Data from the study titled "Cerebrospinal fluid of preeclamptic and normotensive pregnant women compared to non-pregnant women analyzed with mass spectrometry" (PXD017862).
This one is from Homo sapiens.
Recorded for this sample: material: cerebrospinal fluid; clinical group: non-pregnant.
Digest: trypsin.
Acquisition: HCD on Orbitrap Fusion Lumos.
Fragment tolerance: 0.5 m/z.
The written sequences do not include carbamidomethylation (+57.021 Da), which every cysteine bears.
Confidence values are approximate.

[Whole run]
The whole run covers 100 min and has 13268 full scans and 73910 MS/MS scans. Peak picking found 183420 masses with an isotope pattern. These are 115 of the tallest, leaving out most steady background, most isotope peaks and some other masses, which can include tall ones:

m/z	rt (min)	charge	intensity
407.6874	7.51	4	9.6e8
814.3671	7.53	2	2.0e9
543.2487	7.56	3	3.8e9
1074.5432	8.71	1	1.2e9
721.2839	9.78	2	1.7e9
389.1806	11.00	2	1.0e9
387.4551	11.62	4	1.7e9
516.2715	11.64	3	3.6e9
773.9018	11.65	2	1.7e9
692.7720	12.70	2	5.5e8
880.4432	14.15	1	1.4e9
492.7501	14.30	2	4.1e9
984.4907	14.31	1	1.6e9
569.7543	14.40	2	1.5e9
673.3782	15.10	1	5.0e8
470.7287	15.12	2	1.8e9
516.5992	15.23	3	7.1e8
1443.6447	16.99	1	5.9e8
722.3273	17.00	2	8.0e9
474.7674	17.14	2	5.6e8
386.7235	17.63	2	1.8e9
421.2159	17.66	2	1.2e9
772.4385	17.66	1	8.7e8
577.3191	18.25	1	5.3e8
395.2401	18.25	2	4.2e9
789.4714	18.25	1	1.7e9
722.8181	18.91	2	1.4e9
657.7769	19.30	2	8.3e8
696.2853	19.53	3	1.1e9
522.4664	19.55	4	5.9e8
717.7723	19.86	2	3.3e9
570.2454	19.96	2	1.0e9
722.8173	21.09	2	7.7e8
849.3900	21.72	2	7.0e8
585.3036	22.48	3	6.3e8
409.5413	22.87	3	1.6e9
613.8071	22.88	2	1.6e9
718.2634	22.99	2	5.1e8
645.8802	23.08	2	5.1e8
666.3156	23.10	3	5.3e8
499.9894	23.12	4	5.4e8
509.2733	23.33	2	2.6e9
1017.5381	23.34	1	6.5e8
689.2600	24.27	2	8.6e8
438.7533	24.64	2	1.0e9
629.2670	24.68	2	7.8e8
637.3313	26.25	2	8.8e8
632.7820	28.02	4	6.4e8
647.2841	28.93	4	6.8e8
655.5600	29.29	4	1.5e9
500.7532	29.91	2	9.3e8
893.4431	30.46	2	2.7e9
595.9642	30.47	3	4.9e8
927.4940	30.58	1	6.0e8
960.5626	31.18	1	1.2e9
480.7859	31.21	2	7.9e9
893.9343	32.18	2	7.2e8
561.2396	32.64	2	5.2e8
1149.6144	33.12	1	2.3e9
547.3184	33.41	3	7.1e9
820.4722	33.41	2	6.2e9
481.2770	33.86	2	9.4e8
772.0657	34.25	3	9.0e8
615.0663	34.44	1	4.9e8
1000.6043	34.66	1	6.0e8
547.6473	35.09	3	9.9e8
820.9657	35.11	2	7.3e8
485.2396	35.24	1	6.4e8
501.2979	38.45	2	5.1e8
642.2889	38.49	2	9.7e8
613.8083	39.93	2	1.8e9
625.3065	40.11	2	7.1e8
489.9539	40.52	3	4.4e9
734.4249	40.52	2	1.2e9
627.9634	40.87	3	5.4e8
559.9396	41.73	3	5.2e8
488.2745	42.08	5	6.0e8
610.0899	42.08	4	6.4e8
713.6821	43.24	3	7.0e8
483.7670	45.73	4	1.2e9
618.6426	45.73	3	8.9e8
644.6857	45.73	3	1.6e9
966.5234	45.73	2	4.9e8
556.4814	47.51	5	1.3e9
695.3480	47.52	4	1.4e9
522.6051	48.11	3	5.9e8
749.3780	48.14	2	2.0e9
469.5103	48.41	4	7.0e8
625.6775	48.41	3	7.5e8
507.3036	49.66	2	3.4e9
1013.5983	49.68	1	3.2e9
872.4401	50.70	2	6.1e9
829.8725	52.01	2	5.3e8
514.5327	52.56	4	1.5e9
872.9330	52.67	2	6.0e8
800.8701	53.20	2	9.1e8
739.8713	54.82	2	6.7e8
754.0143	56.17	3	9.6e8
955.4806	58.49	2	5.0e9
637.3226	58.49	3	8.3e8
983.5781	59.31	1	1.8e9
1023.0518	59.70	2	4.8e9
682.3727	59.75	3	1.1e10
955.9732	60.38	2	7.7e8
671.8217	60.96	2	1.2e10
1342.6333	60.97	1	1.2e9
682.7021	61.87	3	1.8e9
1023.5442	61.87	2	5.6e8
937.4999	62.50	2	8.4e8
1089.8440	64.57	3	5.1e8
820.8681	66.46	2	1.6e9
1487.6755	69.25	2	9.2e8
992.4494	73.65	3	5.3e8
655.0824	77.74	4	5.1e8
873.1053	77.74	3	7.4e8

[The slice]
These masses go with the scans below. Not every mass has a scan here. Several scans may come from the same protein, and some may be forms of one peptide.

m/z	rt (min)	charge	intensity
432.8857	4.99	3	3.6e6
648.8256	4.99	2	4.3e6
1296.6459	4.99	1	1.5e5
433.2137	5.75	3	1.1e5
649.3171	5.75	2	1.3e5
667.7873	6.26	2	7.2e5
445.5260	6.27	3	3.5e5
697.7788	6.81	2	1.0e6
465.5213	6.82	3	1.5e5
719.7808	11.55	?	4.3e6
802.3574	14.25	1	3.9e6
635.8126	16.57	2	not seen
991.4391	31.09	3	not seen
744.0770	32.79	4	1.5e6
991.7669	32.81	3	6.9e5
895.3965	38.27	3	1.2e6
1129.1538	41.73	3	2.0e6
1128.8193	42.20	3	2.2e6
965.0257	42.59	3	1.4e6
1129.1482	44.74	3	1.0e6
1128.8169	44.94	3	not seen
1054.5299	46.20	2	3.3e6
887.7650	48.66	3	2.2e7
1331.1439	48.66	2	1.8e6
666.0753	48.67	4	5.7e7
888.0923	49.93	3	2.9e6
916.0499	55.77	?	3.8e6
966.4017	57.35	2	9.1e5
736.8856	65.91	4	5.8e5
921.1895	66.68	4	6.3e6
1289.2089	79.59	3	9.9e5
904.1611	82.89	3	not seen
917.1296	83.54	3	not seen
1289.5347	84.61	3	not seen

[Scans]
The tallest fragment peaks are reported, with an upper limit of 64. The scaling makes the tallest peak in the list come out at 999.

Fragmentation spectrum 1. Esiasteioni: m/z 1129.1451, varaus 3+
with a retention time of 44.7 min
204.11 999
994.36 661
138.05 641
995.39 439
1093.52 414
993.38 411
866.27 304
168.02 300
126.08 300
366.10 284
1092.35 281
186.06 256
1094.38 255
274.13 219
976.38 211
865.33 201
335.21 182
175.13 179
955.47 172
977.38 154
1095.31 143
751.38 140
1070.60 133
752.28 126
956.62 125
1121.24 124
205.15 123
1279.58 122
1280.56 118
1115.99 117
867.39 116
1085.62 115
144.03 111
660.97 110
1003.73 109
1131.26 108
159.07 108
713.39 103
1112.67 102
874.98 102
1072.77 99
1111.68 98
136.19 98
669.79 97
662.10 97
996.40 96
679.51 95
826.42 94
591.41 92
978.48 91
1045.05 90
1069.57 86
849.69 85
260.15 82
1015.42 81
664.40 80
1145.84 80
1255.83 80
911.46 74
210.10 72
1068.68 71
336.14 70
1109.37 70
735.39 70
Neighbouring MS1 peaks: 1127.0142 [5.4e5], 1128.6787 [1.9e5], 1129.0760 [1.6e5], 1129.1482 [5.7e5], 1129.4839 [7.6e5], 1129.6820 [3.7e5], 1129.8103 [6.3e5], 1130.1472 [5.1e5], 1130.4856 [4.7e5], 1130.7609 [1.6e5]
Sequences that fit: {"LSSQCLHQ[+0.9840]NGETLYNSGDTWVQN[+0.9840]CQQCR": 0.20, "LSSQCLHQ[+0.9840]NGETLYNSGDTWVQNCQQ[+0.9840]CR": 0.15, "LSSQCLHQ[+0.9840]NGETLYNSGDTWVQ[+0.9840]NCQQCR": 0.15, "LSSQCLHQN[+0.9840]GETLYNSGDTWVQN[+0.9840]CQQCR": 0.10}
Assignments (first sequence): y1 (175.13), y2 (335.21), y2++ (168.02), y4 (591.41), y5 (751.38), y6 (866.27), y7 (994.36), y8 (1093.52), y9 (1279.58), y16++ (1015.42), b7 (826.42), b8 (955.47), b9 (1069.57), b13++ (735.39), b18++ (1003.73), y7-H2O (976.38), b10-NH3 (1109.37), b19-H2O++ (1045.05), a3 (260.15), Y immonium (136.19), W immonium (159.07), y6 isotope (867.39), b8 isotope (956.62), y7 isotope (995.39), y8 isotope (1094.38)

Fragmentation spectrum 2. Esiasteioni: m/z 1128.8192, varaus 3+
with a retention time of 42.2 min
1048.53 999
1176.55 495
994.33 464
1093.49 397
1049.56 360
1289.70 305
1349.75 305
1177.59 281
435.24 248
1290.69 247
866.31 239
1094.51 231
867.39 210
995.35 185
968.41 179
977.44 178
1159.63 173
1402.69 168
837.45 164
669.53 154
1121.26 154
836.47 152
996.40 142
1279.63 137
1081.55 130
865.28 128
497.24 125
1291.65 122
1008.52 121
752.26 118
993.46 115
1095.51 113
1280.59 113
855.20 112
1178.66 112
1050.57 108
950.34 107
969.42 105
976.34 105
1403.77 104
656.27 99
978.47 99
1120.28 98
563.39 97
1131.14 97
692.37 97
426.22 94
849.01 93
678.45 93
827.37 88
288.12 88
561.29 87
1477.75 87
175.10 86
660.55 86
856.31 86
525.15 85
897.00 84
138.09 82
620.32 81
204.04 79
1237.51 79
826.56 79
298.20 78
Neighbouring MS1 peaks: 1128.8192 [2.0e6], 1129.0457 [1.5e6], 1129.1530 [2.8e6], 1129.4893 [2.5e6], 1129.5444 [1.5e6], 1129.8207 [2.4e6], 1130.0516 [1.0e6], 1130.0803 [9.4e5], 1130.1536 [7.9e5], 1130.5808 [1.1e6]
Sequences that fit: {"LSSQCLHQNGETLYNSGDTWVQNCQQ[+0.9840]CR": 0.45, "LSSQCLHQNGETLYNSGDTWVQNCQ[+0.9840]QCR": 0.40}
Assignments (first sequence): y1 (175.10), y5 (752.26), y6 (866.31), y7 (994.33), y8 (1093.49), y9 (1279.63), b3 (288.12), b7 (826.56), b10++ (563.39), b12++ (678.45), y7-H2O (976.34), y7-NH3 (977.44), b11-NH3 (1237.51), y7-NH3 isotope (978.47), y7 isotope (995.35), y8 isotope (1094.51), y9 isotope (1280.59)

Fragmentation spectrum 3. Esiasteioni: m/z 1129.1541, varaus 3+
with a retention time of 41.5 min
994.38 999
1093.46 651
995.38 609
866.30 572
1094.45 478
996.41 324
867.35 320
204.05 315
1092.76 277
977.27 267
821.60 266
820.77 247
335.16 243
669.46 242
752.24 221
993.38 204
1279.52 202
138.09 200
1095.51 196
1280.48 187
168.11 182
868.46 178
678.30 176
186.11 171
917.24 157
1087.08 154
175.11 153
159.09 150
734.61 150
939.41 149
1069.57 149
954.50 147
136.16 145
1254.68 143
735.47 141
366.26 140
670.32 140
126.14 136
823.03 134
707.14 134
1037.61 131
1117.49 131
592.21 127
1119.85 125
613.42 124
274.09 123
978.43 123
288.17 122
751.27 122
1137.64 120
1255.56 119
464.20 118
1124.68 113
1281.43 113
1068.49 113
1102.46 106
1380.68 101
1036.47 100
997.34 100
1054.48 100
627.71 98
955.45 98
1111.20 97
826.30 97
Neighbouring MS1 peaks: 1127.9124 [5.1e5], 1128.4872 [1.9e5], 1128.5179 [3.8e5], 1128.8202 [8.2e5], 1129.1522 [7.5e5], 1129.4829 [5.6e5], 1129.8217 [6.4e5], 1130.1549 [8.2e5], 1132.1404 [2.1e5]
Sequences that fit: {"LSSQCLHQNGETLYNSGDTWVQNCQQ[+0.9840]CR with an M+1 precursor": 0.85}
Assignments: y1 (175.11), y2 (335.16), y2++ (168.11), y3 (464.20), y4 (592.21), y5 (752.24), y6 (866.30), y7 (994.38), y8 (1093.46), y9 (1279.52), y10 (1380.68), b3 (288.17), b7 (826.30), b8 (954.50), b9 (1068.49), b11 (1254.68), b11++ (627.71), b12++ (678.30), b16++ (917.24), b20-H2O++ (1137.64), Y immonium (136.16), W immonium (159.09), y6 isotope (867.35), b8 isotope (955.45), y7 isotope (995.38), y8 isotope (1094.45), b11 isotope (1255.56), y9 isotope (1280.48)

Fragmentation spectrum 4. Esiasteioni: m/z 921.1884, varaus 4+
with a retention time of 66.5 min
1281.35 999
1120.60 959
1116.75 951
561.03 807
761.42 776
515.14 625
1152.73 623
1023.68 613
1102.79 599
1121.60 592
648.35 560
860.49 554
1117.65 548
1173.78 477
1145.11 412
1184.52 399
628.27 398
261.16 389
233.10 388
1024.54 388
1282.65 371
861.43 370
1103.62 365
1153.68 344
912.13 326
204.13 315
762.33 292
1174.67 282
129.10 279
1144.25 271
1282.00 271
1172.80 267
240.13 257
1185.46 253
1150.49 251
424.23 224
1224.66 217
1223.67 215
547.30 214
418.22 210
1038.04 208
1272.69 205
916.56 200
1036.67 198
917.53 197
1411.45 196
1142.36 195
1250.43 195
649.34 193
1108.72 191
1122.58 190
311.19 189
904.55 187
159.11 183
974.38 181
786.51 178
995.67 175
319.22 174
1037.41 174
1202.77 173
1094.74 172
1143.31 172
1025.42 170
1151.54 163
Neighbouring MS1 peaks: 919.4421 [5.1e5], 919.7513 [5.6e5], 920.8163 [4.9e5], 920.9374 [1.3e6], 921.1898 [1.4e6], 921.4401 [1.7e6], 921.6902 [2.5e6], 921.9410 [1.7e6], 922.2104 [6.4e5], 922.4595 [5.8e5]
Sequences that fit: {"GTVCFYGHLDVQPADRGDGWLTDPYVLTEVDGK with an M+1 precursor": 0.85}
Assignments: y2 (204.13), y3 (319.22), y5 (547.30), y6 (648.35), y7 (761.42), y8 (860.49), y10 (1120.60), y10++ (561.03), y16++ (904.55), y21++ (1152.73), b10 (1150.49), b20++ (1116.75), b22++ (1223.67), b23++ (1281.35), b25++ (1411.45), b26+++ (974.38), y1-H2O (129.10), b3-H2O (240.13), y4 or b4 (418.22), b19++ or y9 (1023.68), parent-H2O++++ (916.56), y6 isotope (649.34), y7 isotope (762.33), y8 isotope (861.43), y10 isotope (1121.60), b10 isotope (1151.54)

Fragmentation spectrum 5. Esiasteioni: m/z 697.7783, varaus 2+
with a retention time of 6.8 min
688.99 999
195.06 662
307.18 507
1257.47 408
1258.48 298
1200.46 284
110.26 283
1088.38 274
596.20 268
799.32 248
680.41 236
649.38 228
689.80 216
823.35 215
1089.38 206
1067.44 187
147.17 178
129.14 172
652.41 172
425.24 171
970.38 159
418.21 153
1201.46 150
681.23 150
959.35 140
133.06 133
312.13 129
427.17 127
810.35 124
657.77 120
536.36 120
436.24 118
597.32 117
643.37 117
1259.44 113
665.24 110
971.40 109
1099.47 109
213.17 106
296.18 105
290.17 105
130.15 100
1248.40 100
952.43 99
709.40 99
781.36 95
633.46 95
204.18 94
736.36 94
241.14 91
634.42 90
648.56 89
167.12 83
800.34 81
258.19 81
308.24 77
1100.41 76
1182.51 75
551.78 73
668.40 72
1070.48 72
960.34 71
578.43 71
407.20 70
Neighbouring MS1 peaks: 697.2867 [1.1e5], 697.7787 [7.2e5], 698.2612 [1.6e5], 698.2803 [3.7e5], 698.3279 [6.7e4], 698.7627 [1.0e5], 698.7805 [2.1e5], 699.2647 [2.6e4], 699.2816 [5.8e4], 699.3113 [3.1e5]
Sequences that fit: {"HGTECTLCQ[+0.9840]CK": 0.99}
Assignments: y1 (147.17), y2 (307.18), y3 (436.24), y4 (596.20), y5 (709.40), y6 (810.35), y7 (970.38), y8 (1099.47), y9 (1200.46), y10 (1257.47), b2 (195.06), b3 (296.18), b4 (425.24), b7 (799.32), b8 (959.35), b9 (1088.38), b10 (1248.40), y1-H2O (129.14), y3-H2O (418.21), y9-H2O (1182.51), b4-H2O (407.20), b6-H2O (668.40), b7-H2O (781.36), b9-H2O (1070.48), a2 (167.12), parent-H2O++ (688.99), y4 isotope (597.32), b7 isotope (800.34), b8 isotope (960.34), y7 isotope (971.40), b9 isotope (1089.38), y8 isotope (1100.41), y9 isotope (1201.46), y10 isotope (1258.48)

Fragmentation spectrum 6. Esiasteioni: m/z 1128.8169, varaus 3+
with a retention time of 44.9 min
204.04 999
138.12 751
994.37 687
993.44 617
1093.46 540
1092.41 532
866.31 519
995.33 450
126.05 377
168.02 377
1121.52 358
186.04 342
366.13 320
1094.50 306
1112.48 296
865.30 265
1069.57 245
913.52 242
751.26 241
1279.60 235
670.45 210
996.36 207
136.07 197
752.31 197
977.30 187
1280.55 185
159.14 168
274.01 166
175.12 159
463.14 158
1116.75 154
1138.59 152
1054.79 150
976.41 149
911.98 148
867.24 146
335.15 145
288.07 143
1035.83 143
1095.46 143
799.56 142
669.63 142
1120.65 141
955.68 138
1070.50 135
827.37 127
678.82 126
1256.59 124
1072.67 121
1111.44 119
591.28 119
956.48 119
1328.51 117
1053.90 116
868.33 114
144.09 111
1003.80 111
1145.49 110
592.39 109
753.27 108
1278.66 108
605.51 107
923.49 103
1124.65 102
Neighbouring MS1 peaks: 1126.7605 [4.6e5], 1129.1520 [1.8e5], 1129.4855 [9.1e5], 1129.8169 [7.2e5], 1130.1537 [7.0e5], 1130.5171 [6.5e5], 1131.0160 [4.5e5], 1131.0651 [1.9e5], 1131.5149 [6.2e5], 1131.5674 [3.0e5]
Sequences that fit: {"LSSQ[+0.9840]CLHQNGETLYNSGDTWVQNCQQCR": 0.75, "LSSQCLHQN[+0.9840]GETLYNSGDTWVQNCQQCR": 0.10, "LSSQCLHQ[+0.9840]NGETLYNSGDTWVQNCQQCR": 0.05}
Assignments (first sequence): y1 (175.12), y2 (335.15), y2++ (168.02), y3 (463.14), y4 (591.28), y5 (751.26), y6 (865.30), y7 (993.44), y8 (1092.41), y9 (1278.66), y21++ (1279.60), b3 (288.07), b7 (827.37), b9 (1069.57), b12++ (678.82), b18++ (1003.80), b19++ (1053.90), b18-H2O++ (994.37), a12 (1328.51), Y immonium (136.07), W immonium (159.14), b9 isotope (1070.50)

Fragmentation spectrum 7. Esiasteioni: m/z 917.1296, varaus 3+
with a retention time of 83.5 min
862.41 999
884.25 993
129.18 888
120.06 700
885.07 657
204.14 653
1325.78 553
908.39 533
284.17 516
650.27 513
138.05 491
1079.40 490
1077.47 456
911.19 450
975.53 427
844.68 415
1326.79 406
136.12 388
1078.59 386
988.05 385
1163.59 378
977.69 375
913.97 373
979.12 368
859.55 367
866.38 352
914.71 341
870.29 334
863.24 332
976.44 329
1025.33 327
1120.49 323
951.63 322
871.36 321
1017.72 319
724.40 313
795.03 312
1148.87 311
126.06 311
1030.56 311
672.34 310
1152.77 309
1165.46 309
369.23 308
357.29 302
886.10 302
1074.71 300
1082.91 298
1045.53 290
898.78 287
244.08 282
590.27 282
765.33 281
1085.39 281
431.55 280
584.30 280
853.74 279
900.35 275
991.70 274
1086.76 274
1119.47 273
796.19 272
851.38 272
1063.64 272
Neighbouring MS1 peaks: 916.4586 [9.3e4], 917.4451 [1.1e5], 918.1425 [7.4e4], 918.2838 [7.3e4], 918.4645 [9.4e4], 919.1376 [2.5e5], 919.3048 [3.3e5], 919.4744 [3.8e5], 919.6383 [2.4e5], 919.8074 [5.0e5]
Sequences that fit: unknown

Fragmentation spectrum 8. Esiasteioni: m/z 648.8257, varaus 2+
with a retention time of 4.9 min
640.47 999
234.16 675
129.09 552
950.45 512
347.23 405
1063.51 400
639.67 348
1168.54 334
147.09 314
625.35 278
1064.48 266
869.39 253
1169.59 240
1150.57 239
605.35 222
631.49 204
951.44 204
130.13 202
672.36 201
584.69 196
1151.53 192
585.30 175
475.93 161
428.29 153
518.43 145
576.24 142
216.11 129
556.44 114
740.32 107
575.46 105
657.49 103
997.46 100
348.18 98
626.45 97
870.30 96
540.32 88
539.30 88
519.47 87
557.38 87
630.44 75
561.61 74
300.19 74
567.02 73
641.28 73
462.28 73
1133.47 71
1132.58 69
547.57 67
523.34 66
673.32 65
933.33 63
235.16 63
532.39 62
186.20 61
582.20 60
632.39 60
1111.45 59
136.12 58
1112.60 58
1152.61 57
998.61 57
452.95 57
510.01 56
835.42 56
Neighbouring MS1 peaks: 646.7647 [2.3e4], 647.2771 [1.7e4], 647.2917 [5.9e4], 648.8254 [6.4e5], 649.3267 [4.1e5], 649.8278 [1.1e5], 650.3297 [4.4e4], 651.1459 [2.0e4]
Sequences that fit: {"KGNKEDYDLSK": 0.99}
Assignments: y1 (147.09), y2 (234.16), y3 (347.23), y4 (462.28), y5 (625.35), y6 (740.32), y7 (869.39), y8 (997.46), y9 (1111.45), y9++ (556.44), y10 (1168.54), b2 (186.20), b3 (300.19), b4 (428.29), b6 (672.36), b7 (835.42), b8 (950.45), b8++ (475.93), b9 (1063.51), b9++ (532.39), b10 (1150.57), y1-H2O (129.09), y2-H2O (216.11), b5-H2O (539.30), b5-NH3 (540.32), b8-NH3 (933.33), b10-H2O (1132.58), b10-NH3 (1133.47), parent-H2O++ (639.67), Y immonium (136.12), y5 isotope (626.45), b6 isotope (673.32), y7 isotope (870.30), b8 isotope (951.44), y8 isotope (998.61), b9 isotope (1064.48), y10 isotope (1169.59)

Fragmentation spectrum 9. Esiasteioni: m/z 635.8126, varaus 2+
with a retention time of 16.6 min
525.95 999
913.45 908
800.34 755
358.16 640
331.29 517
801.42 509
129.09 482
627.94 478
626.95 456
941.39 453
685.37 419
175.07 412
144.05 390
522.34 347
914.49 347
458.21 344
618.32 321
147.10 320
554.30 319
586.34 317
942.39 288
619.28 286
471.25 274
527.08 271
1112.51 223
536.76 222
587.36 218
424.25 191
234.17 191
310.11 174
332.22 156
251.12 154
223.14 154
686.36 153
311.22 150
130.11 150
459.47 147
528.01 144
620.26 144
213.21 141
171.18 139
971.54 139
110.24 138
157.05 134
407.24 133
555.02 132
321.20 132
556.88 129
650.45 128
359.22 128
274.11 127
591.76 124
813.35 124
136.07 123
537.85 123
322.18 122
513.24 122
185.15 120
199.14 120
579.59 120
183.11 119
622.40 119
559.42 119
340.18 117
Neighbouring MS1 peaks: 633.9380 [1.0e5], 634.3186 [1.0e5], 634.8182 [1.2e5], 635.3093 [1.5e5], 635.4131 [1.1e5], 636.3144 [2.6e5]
Sequences that fit: {"YGHLDVQPADR": 0.99}
Assignments: y1 (175.07), y4 (458.21), y5 (586.34), y6 (685.37), y7 (800.34), y8 (913.45), y9++ (525.95), y10++ (554.30), b3 (358.16), b4 (471.25), b7 (813.35), b7++ (407.24), y1-H2O (157.05), b3-H2O (340.18), parent-H2O++ (626.95), b3 isotope (359.22), y6 isotope (686.36), y8 isotope (914.49)

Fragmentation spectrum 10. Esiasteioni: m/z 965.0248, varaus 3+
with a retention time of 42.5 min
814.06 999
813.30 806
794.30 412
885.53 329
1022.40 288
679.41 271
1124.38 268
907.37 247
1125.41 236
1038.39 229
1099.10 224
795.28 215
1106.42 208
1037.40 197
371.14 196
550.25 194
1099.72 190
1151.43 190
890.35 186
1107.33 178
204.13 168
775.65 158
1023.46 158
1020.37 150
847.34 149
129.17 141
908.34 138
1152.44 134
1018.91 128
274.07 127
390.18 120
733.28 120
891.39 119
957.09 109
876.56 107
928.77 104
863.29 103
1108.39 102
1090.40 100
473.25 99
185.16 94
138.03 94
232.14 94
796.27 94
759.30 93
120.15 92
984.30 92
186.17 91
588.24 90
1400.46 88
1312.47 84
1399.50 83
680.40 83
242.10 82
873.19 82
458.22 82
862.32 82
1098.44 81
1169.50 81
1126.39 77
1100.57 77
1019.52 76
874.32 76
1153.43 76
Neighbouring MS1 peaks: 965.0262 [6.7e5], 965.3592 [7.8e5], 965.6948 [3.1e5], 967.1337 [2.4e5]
Sequences that fit: not identified

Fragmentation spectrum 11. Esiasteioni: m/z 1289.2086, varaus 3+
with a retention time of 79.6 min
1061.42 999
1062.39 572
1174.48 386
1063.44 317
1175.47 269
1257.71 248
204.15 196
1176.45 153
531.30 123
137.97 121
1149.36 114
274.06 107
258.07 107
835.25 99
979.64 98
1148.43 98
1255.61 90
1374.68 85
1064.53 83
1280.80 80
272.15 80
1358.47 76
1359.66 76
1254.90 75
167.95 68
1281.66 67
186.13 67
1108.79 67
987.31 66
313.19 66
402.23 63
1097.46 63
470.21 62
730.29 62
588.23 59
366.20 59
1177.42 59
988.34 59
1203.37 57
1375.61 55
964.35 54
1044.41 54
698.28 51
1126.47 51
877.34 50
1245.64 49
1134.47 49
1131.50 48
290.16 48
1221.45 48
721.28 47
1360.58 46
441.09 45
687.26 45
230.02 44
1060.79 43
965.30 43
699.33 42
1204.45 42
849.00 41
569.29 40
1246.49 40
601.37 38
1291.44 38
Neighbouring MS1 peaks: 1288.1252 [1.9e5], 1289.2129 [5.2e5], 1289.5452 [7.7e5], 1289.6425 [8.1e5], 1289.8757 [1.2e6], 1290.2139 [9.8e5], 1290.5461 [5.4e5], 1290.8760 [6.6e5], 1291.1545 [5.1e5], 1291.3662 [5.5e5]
Sequences that fit: {"CLQGEVDCWPLPCPDVECEFSILPENECCPR": 0.99}
Assignments: y2 (272.15), y5 (721.28), y6 (835.25), y7 (964.35), y8 (1061.42), y8++ (531.30), y9 (1174.48), y11 (1374.68), y18++ (1126.47), b2 (274.06), b3 (402.23), b5 (588.23), b6 (687.26), b9 (1148.43), b11 (1358.47), y8-NH3 (1044.41), b4-H2O (441.09), b9-NH3 (1131.50), y8 isotope (1062.39), y9 isotope (1175.47), y11 isotope (1375.61)

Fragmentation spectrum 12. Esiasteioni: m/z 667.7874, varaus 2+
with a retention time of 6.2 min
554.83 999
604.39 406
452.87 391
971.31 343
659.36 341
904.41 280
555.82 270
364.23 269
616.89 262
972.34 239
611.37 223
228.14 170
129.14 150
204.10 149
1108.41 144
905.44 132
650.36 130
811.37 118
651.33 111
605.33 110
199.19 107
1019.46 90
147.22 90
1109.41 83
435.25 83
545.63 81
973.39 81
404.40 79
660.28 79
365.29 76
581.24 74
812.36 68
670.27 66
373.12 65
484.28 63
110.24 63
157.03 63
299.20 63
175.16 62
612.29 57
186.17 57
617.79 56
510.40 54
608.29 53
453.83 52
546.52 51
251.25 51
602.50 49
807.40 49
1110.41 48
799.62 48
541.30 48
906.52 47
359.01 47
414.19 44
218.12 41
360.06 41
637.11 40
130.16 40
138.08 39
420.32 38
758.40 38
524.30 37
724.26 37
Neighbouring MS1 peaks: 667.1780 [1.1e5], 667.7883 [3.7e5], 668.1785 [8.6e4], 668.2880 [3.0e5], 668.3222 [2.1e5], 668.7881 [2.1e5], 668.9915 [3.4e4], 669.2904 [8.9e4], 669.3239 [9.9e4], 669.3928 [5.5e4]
Sequences that fit: {"ILHCSCQ[+0.9840]ACGK": 0.95}
Assignments: y1 (147.22), y2 (204.10), y4 (435.25), y6 (724.26), y7 (811.37), y8 (971.31), y9 (1108.41), y9++ (554.83), b4 (524.30), b5 (611.37), y1-H2O (129.14), y2-H2O (186.17), a2 (199.19), y3 or b3 (364.23), H immonium (110.24), b5 isotope (612.29), y7 isotope (812.36), y8 isotope (972.34), y9 isotope (1109.41)

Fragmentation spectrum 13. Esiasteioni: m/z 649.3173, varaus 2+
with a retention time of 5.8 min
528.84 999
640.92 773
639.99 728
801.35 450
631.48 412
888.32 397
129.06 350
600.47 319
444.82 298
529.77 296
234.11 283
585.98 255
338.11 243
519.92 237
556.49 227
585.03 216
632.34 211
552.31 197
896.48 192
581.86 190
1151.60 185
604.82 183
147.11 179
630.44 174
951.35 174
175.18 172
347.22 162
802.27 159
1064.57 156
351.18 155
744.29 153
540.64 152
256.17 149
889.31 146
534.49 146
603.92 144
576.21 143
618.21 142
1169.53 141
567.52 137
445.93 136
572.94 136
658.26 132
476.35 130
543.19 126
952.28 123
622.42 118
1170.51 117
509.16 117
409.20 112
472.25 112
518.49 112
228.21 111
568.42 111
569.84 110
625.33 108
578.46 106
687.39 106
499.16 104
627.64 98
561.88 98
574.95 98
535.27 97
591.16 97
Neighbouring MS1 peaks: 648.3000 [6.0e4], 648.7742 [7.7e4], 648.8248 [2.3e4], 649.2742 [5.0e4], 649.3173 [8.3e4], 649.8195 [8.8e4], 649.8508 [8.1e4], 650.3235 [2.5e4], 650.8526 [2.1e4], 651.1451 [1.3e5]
Against scan 8, the neutral mass is about 0.98 Da heavier. The peaks in common include that scan's y1, y2, y3 and y5.
Sequences that fit: {"KGN[+0.9840]KEDYDLSK": 0.95}
Assignments: y1 (147.11), y2 (234.11), y3 (347.22), y5 (625.33), y10 (1169.53), b8 (951.35), b9 (1064.57), b10 (1151.60), y1-H2O (129.06), parent-H2O++ (639.99), b8 isotope (952.28), y10 isotope (1170.51)

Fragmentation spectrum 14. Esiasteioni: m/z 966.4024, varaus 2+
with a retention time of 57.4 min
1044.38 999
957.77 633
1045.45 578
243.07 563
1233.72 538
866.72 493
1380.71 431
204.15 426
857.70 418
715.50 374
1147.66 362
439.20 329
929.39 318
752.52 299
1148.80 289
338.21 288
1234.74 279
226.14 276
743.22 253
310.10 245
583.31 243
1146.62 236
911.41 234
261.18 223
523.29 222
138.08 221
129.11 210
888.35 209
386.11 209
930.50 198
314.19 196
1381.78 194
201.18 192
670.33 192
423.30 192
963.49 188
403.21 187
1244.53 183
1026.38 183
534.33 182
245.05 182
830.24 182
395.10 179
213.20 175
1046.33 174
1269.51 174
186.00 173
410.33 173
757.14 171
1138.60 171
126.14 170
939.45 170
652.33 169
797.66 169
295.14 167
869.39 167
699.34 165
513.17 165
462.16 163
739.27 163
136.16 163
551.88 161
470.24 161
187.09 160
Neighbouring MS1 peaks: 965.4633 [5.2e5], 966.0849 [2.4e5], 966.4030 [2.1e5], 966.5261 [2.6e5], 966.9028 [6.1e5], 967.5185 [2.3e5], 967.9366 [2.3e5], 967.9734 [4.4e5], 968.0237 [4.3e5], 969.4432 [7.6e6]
Sequences that fit: {"N[+0.9840]GHICCSVDPQCLQ[+0.9840]EL": 0.90}
Assignments: y2 (261.18), y7 (888.35), b3 (310.10), b4 (423.30), b5 (583.31), b6 (743.22), b7 (830.24), b8 (929.39), b9 (1044.38), b11 (1269.51), b12++ (715.50), b8-H2O (911.41), b9-H2O (1026.38), parent-H2O++ (957.77), b8 isotope (930.50), b9 isotope (1045.45)

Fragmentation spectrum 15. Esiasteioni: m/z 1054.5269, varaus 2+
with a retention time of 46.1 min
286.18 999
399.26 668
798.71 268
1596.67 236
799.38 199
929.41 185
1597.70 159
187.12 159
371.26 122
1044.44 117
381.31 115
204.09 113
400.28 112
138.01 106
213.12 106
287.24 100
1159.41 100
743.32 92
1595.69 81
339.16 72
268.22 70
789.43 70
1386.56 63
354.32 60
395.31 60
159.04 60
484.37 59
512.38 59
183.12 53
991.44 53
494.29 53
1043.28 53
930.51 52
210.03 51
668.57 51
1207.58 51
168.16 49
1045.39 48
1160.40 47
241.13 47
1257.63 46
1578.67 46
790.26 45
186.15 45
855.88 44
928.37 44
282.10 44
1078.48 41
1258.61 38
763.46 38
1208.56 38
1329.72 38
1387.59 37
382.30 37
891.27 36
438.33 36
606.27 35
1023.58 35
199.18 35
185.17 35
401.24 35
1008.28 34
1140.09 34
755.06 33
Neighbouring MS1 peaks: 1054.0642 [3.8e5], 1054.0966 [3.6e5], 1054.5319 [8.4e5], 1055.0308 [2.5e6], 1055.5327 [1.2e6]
Sequences that fit: {"SVVLIPLGAVDDGEHSQ[+0.9840]NEK": 0.60, "SVVLIPLGAVDDGEHSQN[+0.9840]EK": 0.10}
Assignments (first sequence): y5 (606.27), y6 (743.32), y8 (929.41), y9 (1044.44), y10 (1159.41), y13 (1386.56), y15 (1596.67), y15++ (798.71), b2 (187.12), b3 (286.18), b4 (399.26), b5 (512.38), y15-H2O (1578.67), b3-H2O (268.22), b4-H2O (381.31), b5-H2O (494.29), a2 (159.04), a4 (371.26), a5 (484.37), b4-H2O isotope (382.30), b4 isotope (400.28), y8 isotope (930.51), y9 isotope (1045.39), y10 isotope (1160.40), y13 isotope (1387.59), y15 isotope (1597.70)

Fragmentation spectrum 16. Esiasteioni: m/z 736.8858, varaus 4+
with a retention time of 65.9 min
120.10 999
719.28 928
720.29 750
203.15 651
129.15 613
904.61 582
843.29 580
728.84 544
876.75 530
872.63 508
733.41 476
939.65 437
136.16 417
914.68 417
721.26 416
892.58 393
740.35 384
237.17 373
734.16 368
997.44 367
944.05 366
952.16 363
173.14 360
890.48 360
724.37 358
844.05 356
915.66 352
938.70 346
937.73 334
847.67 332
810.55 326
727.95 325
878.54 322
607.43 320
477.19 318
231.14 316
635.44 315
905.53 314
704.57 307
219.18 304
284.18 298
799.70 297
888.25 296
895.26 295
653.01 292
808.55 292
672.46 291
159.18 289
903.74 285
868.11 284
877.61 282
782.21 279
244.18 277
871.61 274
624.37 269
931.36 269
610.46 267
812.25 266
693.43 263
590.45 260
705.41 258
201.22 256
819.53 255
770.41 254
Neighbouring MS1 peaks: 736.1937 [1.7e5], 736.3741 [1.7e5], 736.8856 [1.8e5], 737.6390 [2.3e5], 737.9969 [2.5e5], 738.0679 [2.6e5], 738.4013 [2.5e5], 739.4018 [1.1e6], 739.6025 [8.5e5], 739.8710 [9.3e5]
Sequences that fit: {"MVVSMTLGLHPWIANIDDTQYLAAKR with an M+1 precursor": 0.85}
Assignments: y13++ (740.35), y21+++ (799.70), y22+++ (843.29), b2 (231.14), b8 (819.53), b13++ (733.41), b18++ (997.44), a2 (203.15), Y immonium (136.16), W immonium (159.18)

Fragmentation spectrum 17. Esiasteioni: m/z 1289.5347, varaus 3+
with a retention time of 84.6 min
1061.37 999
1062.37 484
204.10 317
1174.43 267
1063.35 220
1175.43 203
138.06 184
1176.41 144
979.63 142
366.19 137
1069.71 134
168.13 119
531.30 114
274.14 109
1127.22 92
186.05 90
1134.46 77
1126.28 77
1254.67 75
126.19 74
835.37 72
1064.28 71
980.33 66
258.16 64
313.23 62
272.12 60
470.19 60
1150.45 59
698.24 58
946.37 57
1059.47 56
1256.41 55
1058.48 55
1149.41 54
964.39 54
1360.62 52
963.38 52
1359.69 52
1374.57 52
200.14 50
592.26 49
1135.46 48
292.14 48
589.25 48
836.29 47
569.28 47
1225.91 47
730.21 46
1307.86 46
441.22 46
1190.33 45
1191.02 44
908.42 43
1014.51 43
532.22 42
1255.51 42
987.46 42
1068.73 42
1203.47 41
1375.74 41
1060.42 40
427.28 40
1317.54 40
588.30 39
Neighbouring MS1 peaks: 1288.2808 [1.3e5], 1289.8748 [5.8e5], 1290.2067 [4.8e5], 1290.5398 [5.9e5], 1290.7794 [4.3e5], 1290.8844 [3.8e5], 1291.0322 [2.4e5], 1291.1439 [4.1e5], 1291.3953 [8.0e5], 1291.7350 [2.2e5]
Against scan 11, the neutral mass is about 0.98 Da heavier. The peaks in common include scan 11's b2, y2, y6, y8, y8++, y9 and y11.
Sequences that fit: {"CLQ[+0.9840]GEVDCWPLPCPDVECEFSILPENECCPR": 0.80}
Assignments: y2 (272.12), y4 (592.26), y6 (835.37), y8 (1061.37), y8++ (531.30), y9 (1174.43), y11 (1374.57), y20++ (1254.67), b2 (274.14), b2++ (138.06), b5 (589.25), b8 (963.38), b9 (1149.41), y6 isotope (836.29), y8 isotope (1062.37), y9 isotope (1175.43), y11 isotope (1375.74)

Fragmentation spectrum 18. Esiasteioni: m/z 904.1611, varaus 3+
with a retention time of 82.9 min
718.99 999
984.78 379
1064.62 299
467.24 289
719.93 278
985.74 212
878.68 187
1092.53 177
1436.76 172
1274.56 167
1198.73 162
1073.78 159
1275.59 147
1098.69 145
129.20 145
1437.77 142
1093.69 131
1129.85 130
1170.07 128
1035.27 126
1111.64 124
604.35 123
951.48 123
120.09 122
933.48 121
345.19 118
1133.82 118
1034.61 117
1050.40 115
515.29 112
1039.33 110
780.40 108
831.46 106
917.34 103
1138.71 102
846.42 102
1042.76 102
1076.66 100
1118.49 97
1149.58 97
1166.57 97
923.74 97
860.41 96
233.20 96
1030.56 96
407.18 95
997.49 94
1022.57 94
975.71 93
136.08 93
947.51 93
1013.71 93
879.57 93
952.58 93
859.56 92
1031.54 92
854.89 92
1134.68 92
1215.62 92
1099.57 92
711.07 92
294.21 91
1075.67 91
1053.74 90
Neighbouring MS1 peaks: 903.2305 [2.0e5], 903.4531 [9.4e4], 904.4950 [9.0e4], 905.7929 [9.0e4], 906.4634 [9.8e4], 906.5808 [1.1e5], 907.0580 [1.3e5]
Sequences that fit: {"PQQLPDGQSLPIPPVILAELGSDPTK": 0.90}
Assignments: y3 (345.19), y6 (604.35), y8 (846.42), y9 (917.34), y10 (1030.56), y14 (1436.76), y14++ (718.99), b4 (467.24), b9 (951.48), b10 (1064.62), b19++ (997.49), b9-H2O or b18++ (933.48), b9 isotope (952.58), y14 isotope (1437.77)

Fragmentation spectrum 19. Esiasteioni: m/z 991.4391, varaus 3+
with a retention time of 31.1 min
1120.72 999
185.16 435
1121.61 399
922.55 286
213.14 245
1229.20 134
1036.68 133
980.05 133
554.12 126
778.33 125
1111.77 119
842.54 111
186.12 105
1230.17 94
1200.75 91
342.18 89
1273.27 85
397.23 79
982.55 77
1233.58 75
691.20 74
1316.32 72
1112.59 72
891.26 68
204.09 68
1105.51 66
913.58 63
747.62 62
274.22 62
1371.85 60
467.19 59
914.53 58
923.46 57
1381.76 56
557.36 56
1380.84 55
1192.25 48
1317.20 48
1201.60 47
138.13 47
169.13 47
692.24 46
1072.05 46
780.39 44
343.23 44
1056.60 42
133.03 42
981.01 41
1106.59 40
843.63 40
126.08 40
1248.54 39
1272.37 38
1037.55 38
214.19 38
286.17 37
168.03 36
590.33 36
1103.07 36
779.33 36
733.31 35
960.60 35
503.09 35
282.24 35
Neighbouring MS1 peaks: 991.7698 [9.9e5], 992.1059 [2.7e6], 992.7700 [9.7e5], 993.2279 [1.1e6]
Sequences that fit: {"LVESSGCPALDCPESHQITLSHSCCK": 0.99}
Assignments: y3 (467.19), y4 (554.12), y5 (691.20), y6 (778.33), y7 (891.26), y9 (1105.51), y10 (1233.58), y14++ (842.54), y15++ (922.55), y16++ (980.05), y17++ (1036.68), y18++ (1072.05), y19++ (1120.72), y20++ (1200.75), y21++ (1229.20), b2 (213.14), b3 (342.18), b7 (733.31), a2 (185.16), y6 isotope (779.33), y9 isotope (1106.59)

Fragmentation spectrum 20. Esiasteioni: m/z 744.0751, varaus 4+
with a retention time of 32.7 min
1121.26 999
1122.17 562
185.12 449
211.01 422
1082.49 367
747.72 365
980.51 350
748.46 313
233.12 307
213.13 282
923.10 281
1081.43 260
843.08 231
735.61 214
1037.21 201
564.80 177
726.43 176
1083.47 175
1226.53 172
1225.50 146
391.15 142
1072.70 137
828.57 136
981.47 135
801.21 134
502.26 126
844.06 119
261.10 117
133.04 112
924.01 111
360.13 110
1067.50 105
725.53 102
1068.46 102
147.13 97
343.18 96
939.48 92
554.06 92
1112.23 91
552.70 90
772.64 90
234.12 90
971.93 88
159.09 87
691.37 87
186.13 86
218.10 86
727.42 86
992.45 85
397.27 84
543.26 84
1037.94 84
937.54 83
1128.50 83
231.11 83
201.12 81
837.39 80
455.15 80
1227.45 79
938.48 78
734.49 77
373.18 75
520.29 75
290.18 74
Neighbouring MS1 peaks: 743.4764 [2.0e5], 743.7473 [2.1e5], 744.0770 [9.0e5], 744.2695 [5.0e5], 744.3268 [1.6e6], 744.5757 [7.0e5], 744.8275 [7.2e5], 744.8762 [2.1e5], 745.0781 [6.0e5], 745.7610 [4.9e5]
Against scan 19, the neutral mass is about 0.98 Da heavier. The peaks in common include that scan's b2, y4, y5 and y16++.
Sequences that fit: {"LVESSGCPALDCPESHQ[+0.9840]ITLSHSCCK": 0.90}
Assignments: y1 (147.13), y4 (554.06), y5 (691.37), y8 (992.45), y14++ (843.08), y15++ (923.10), y16++ (980.51), y17++ (1037.21), y18++ (1072.70), y19++ (1121.26), y19+++ (747.72), y20+++ (801.21), b2 (213.13), y2-NH3 (290.18), a2 (185.12)

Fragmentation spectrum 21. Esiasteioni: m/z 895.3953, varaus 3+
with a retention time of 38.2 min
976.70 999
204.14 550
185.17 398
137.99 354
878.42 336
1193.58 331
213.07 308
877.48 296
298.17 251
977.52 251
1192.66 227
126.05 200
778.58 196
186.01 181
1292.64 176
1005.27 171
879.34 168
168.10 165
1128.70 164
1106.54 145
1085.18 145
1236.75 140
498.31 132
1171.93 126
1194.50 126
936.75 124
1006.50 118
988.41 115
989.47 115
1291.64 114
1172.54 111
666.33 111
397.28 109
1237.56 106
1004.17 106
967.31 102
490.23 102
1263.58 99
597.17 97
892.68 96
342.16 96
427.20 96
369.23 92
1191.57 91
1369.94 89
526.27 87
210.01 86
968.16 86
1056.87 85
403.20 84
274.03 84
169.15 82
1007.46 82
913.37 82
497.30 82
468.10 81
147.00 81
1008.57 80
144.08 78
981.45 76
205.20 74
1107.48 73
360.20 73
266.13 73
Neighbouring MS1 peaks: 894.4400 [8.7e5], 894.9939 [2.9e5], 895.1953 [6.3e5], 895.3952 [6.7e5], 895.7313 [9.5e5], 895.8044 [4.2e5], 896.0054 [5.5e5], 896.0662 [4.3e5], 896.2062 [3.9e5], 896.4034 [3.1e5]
Compared with scan 19, the neutral mass is about 288.13 Da lighter. The peaks in common include scan 19's b2 and b3. Moved by the same mass, divided by the ion's charge: that scan's y4 to 266.13 (y2 here), y5 to 403.20 (y3 here), y6 to 490.23 (y4 here), y15++ to 778.58 (y13++ here), y17++ to 892.68 (y15++ here).
Sequences that fit: {"LVESSGCPALDCPESHQITLSHSC": 0.90}
Assignments: y2 (266.13), y3 (403.20), y4 (490.23), y13++ (778.58), y15++ (892.68), y17++ (976.70), y18++ (1056.87), y19++ (1085.18), y20++ (1128.70), y21++ (1171.93), y22++ (1236.75), b2 (213.07), b3 (342.16), b5-H2O (498.31), a2 (185.17)

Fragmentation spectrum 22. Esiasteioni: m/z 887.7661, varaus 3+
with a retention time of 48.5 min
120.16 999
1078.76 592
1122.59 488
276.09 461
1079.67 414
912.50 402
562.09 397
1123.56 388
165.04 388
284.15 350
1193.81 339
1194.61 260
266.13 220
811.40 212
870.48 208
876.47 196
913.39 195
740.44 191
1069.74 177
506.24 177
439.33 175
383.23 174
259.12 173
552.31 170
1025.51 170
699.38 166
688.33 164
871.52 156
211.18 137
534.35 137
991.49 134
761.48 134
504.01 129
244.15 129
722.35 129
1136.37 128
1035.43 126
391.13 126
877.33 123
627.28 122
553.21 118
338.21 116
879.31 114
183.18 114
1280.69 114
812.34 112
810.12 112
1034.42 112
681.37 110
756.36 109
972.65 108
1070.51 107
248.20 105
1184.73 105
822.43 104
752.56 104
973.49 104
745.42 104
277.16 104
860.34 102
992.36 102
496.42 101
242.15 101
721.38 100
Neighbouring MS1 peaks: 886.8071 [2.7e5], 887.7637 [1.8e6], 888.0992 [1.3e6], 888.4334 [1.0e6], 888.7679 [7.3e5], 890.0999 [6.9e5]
Sequences that fit: {"FQDDPDGLHQLDGTPLTAEDIVHK": 0.99}
Assignments: y2 (284.15), y3 (383.23), y4 (496.42), y6 (740.44), y7 (811.40), y8 (912.50), y9 (1025.51), y10 (1122.59), y10++ (562.09), y12 (1280.69), y18++ (972.65), y20++ (1078.76), y22++ (1193.81), b2 (276.09), b3 (391.13), b4 (506.24), y2-H2O (266.13), y6-H2O (722.35), y22-H2O++ (1184.73), b2-NH3 (259.12), b14-H2O++ (761.48), a2 (248.20), a8 (860.34), y21++ or b10-NH3 (1136.37), F immonium (120.16), y7 isotope (812.34), y8 isotope (913.39), y10 isotope (1123.56)

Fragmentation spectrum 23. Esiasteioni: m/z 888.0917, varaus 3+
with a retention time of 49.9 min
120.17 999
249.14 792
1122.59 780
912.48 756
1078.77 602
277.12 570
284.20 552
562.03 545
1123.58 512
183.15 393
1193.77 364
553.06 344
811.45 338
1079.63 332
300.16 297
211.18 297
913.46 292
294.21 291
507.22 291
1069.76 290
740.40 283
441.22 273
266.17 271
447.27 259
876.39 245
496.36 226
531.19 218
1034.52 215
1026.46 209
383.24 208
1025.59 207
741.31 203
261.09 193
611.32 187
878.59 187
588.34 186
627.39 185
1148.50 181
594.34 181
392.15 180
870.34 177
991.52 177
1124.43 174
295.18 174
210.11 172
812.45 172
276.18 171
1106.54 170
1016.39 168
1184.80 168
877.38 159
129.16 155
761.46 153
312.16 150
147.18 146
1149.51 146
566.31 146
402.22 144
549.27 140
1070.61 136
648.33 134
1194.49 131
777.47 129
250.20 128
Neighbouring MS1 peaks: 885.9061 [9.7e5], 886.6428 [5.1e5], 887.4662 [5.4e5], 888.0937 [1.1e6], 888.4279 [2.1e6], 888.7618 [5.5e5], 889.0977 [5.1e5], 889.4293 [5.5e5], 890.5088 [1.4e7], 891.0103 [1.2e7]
Against scan 22, the neutral mass is about 0.98 Da heavier. The peaks in common include scan 22's y6, y7, y8, y9, y10, y10++, y20++ and y22++.
Sequences that fit: {"FQ[+0.9840]DDPDGLHQLDGTPLTAEDIVHK": 0.95}
Assignments: y1 (147.18), y2 (284.20), y3 (383.24), y4 (496.36), y5 (611.32), y6 (740.40), y7 (811.45), y8 (912.48), y9 (1025.59), y10 (1122.59), y10++ (562.03), y20++ (1078.77), y22++ (1193.77), b2 (277.12), b3 (392.15), b4 (507.22), b9 (1026.46), b16++ (876.39), y2-H2O (266.17), y5-NH3 (594.34), y16-H2O++ (878.59), a2 (249.14), F immonium (120.17), y7 isotope (812.45), y8 isotope (913.46), y10 isotope (1123.58)

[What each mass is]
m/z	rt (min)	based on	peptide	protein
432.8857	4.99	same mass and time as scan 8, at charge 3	KGNKEDYDLSK	SCG3
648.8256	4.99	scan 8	KGNKEDYDLSK	SCG3
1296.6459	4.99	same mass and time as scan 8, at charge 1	KGNKEDYDLSK	SCG3
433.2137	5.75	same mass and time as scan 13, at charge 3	KGN[+0.9840]KEDYDLSK	SCG3
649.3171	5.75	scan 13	KGN[+0.9840]KEDYDLSK	SCG3
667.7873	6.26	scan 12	ILHCSCQ[+0.9840]ACGK	NBL1
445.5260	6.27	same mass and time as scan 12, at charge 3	ILHCSCQ[+0.9840]ACGK	NBL1
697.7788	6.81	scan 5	HGTECTLCQ[+0.9840]CK	NELL2
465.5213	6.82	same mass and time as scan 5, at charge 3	HGTECTLCQ[+0.9840]CK	NELL2
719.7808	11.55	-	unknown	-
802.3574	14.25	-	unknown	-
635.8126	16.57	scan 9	YGHLDVQPADR	CNDP1
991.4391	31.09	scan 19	LVESSGCPALDCPESHQITLSHSCCK	NELL2
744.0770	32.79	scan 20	LVESSGCPALDCPESHQ[+0.9840]ITLSHSCCK	NELL2
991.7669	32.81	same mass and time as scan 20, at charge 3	LVESSGCPALDCPESHQ[+0.9840]ITLSHSCCK	NELL2
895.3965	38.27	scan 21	LVESSGCPALDCPESHQITLSHSC	NELL2
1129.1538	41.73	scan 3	LSSQCLHQNGETLYNSGDTWVQNCQQ[+0.9840]CR with an M+1 precursor	NELL2
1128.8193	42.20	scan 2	LSSQCLHQNGETLYNSGDTWVQNCQQ[+0.9840]CR (site uncertain)	NELL2
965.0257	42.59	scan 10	unknown	-
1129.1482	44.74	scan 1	LSSQCLHQ[+0.9840]NGETLYNSGDTWVQN[+0.9840]CQQCR (only a guess)	NELL2, if the peptide is right
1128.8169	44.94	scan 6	LSSQ[+0.9840]CLHQNGETLYNSGDTWVQNCQQCR (site uncertain)	NELL2
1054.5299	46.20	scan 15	SVVLIPLGAVDDGEHSQ[+0.9840]NEK (uncertain)	CNDP1, if the peptide is right
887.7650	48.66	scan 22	FQDDPDGLHQLDGTPLTAEDIVHK	SCG3
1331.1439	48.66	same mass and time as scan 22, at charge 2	FQDDPDGLHQLDGTPLTAEDIVHK	SCG3
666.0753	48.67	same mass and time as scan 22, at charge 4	FQDDPDGLHQLDGTPLTAEDIVHK	SCG3
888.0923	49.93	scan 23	FQ[+0.9840]DDPDGLHQLDGTPLTAEDIVHK	SCG3
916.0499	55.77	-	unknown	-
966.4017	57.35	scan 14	N[+0.9840]GHICCSVDPQCLQ[+0.9840]EL	NELL2
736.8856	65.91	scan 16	MVVSMTLGLHPWIANIDDTQYLAAKR with an M+1 precursor	CNDP1
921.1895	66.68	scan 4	GTVCFYGHLDVQPADRGDGWLTDPYVLTEVDGK with an M+1 precursor	CNDP1
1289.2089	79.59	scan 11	CLQGEVDCWPLPCPDVECEFSILPENECCPR	NELL2
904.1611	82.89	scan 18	PQQLPDGQSLPIPPVILAELGSDPTK	CNDP1
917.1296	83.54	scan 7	unknown	-
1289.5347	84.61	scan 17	CLQ[+0.9840]GEVDCWPLPCPDVECEFSILPENECCPR (uncertain)	NELL2, if the peptide is right

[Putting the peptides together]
- Scans 2, 3, 5, 6, 11, 14, 19, 20 and 21: 6 peptides of Protein kinase C-binding protein NELL2 (NELL2, Q99435). These scans cover residues 368-393, 696-754 and 790-816 of its 816 residues. Scans 1 and 17 may belong here too.
- Scans 4, 9, 16 and 18: 4 peptides of Beta-Ala-His dipeptidase (CNDP1, Q96KN2). These scans cover residues 99-157 and 407-432 of its 507 residues. Scan 15 may belong here too.
- Scans 8, 13, 22 and 23: 2 peptides of Secretogranin-3 (SCG3, Q8WXD2). These scans cover residues 131-154 and 425-435 of its 468 residues.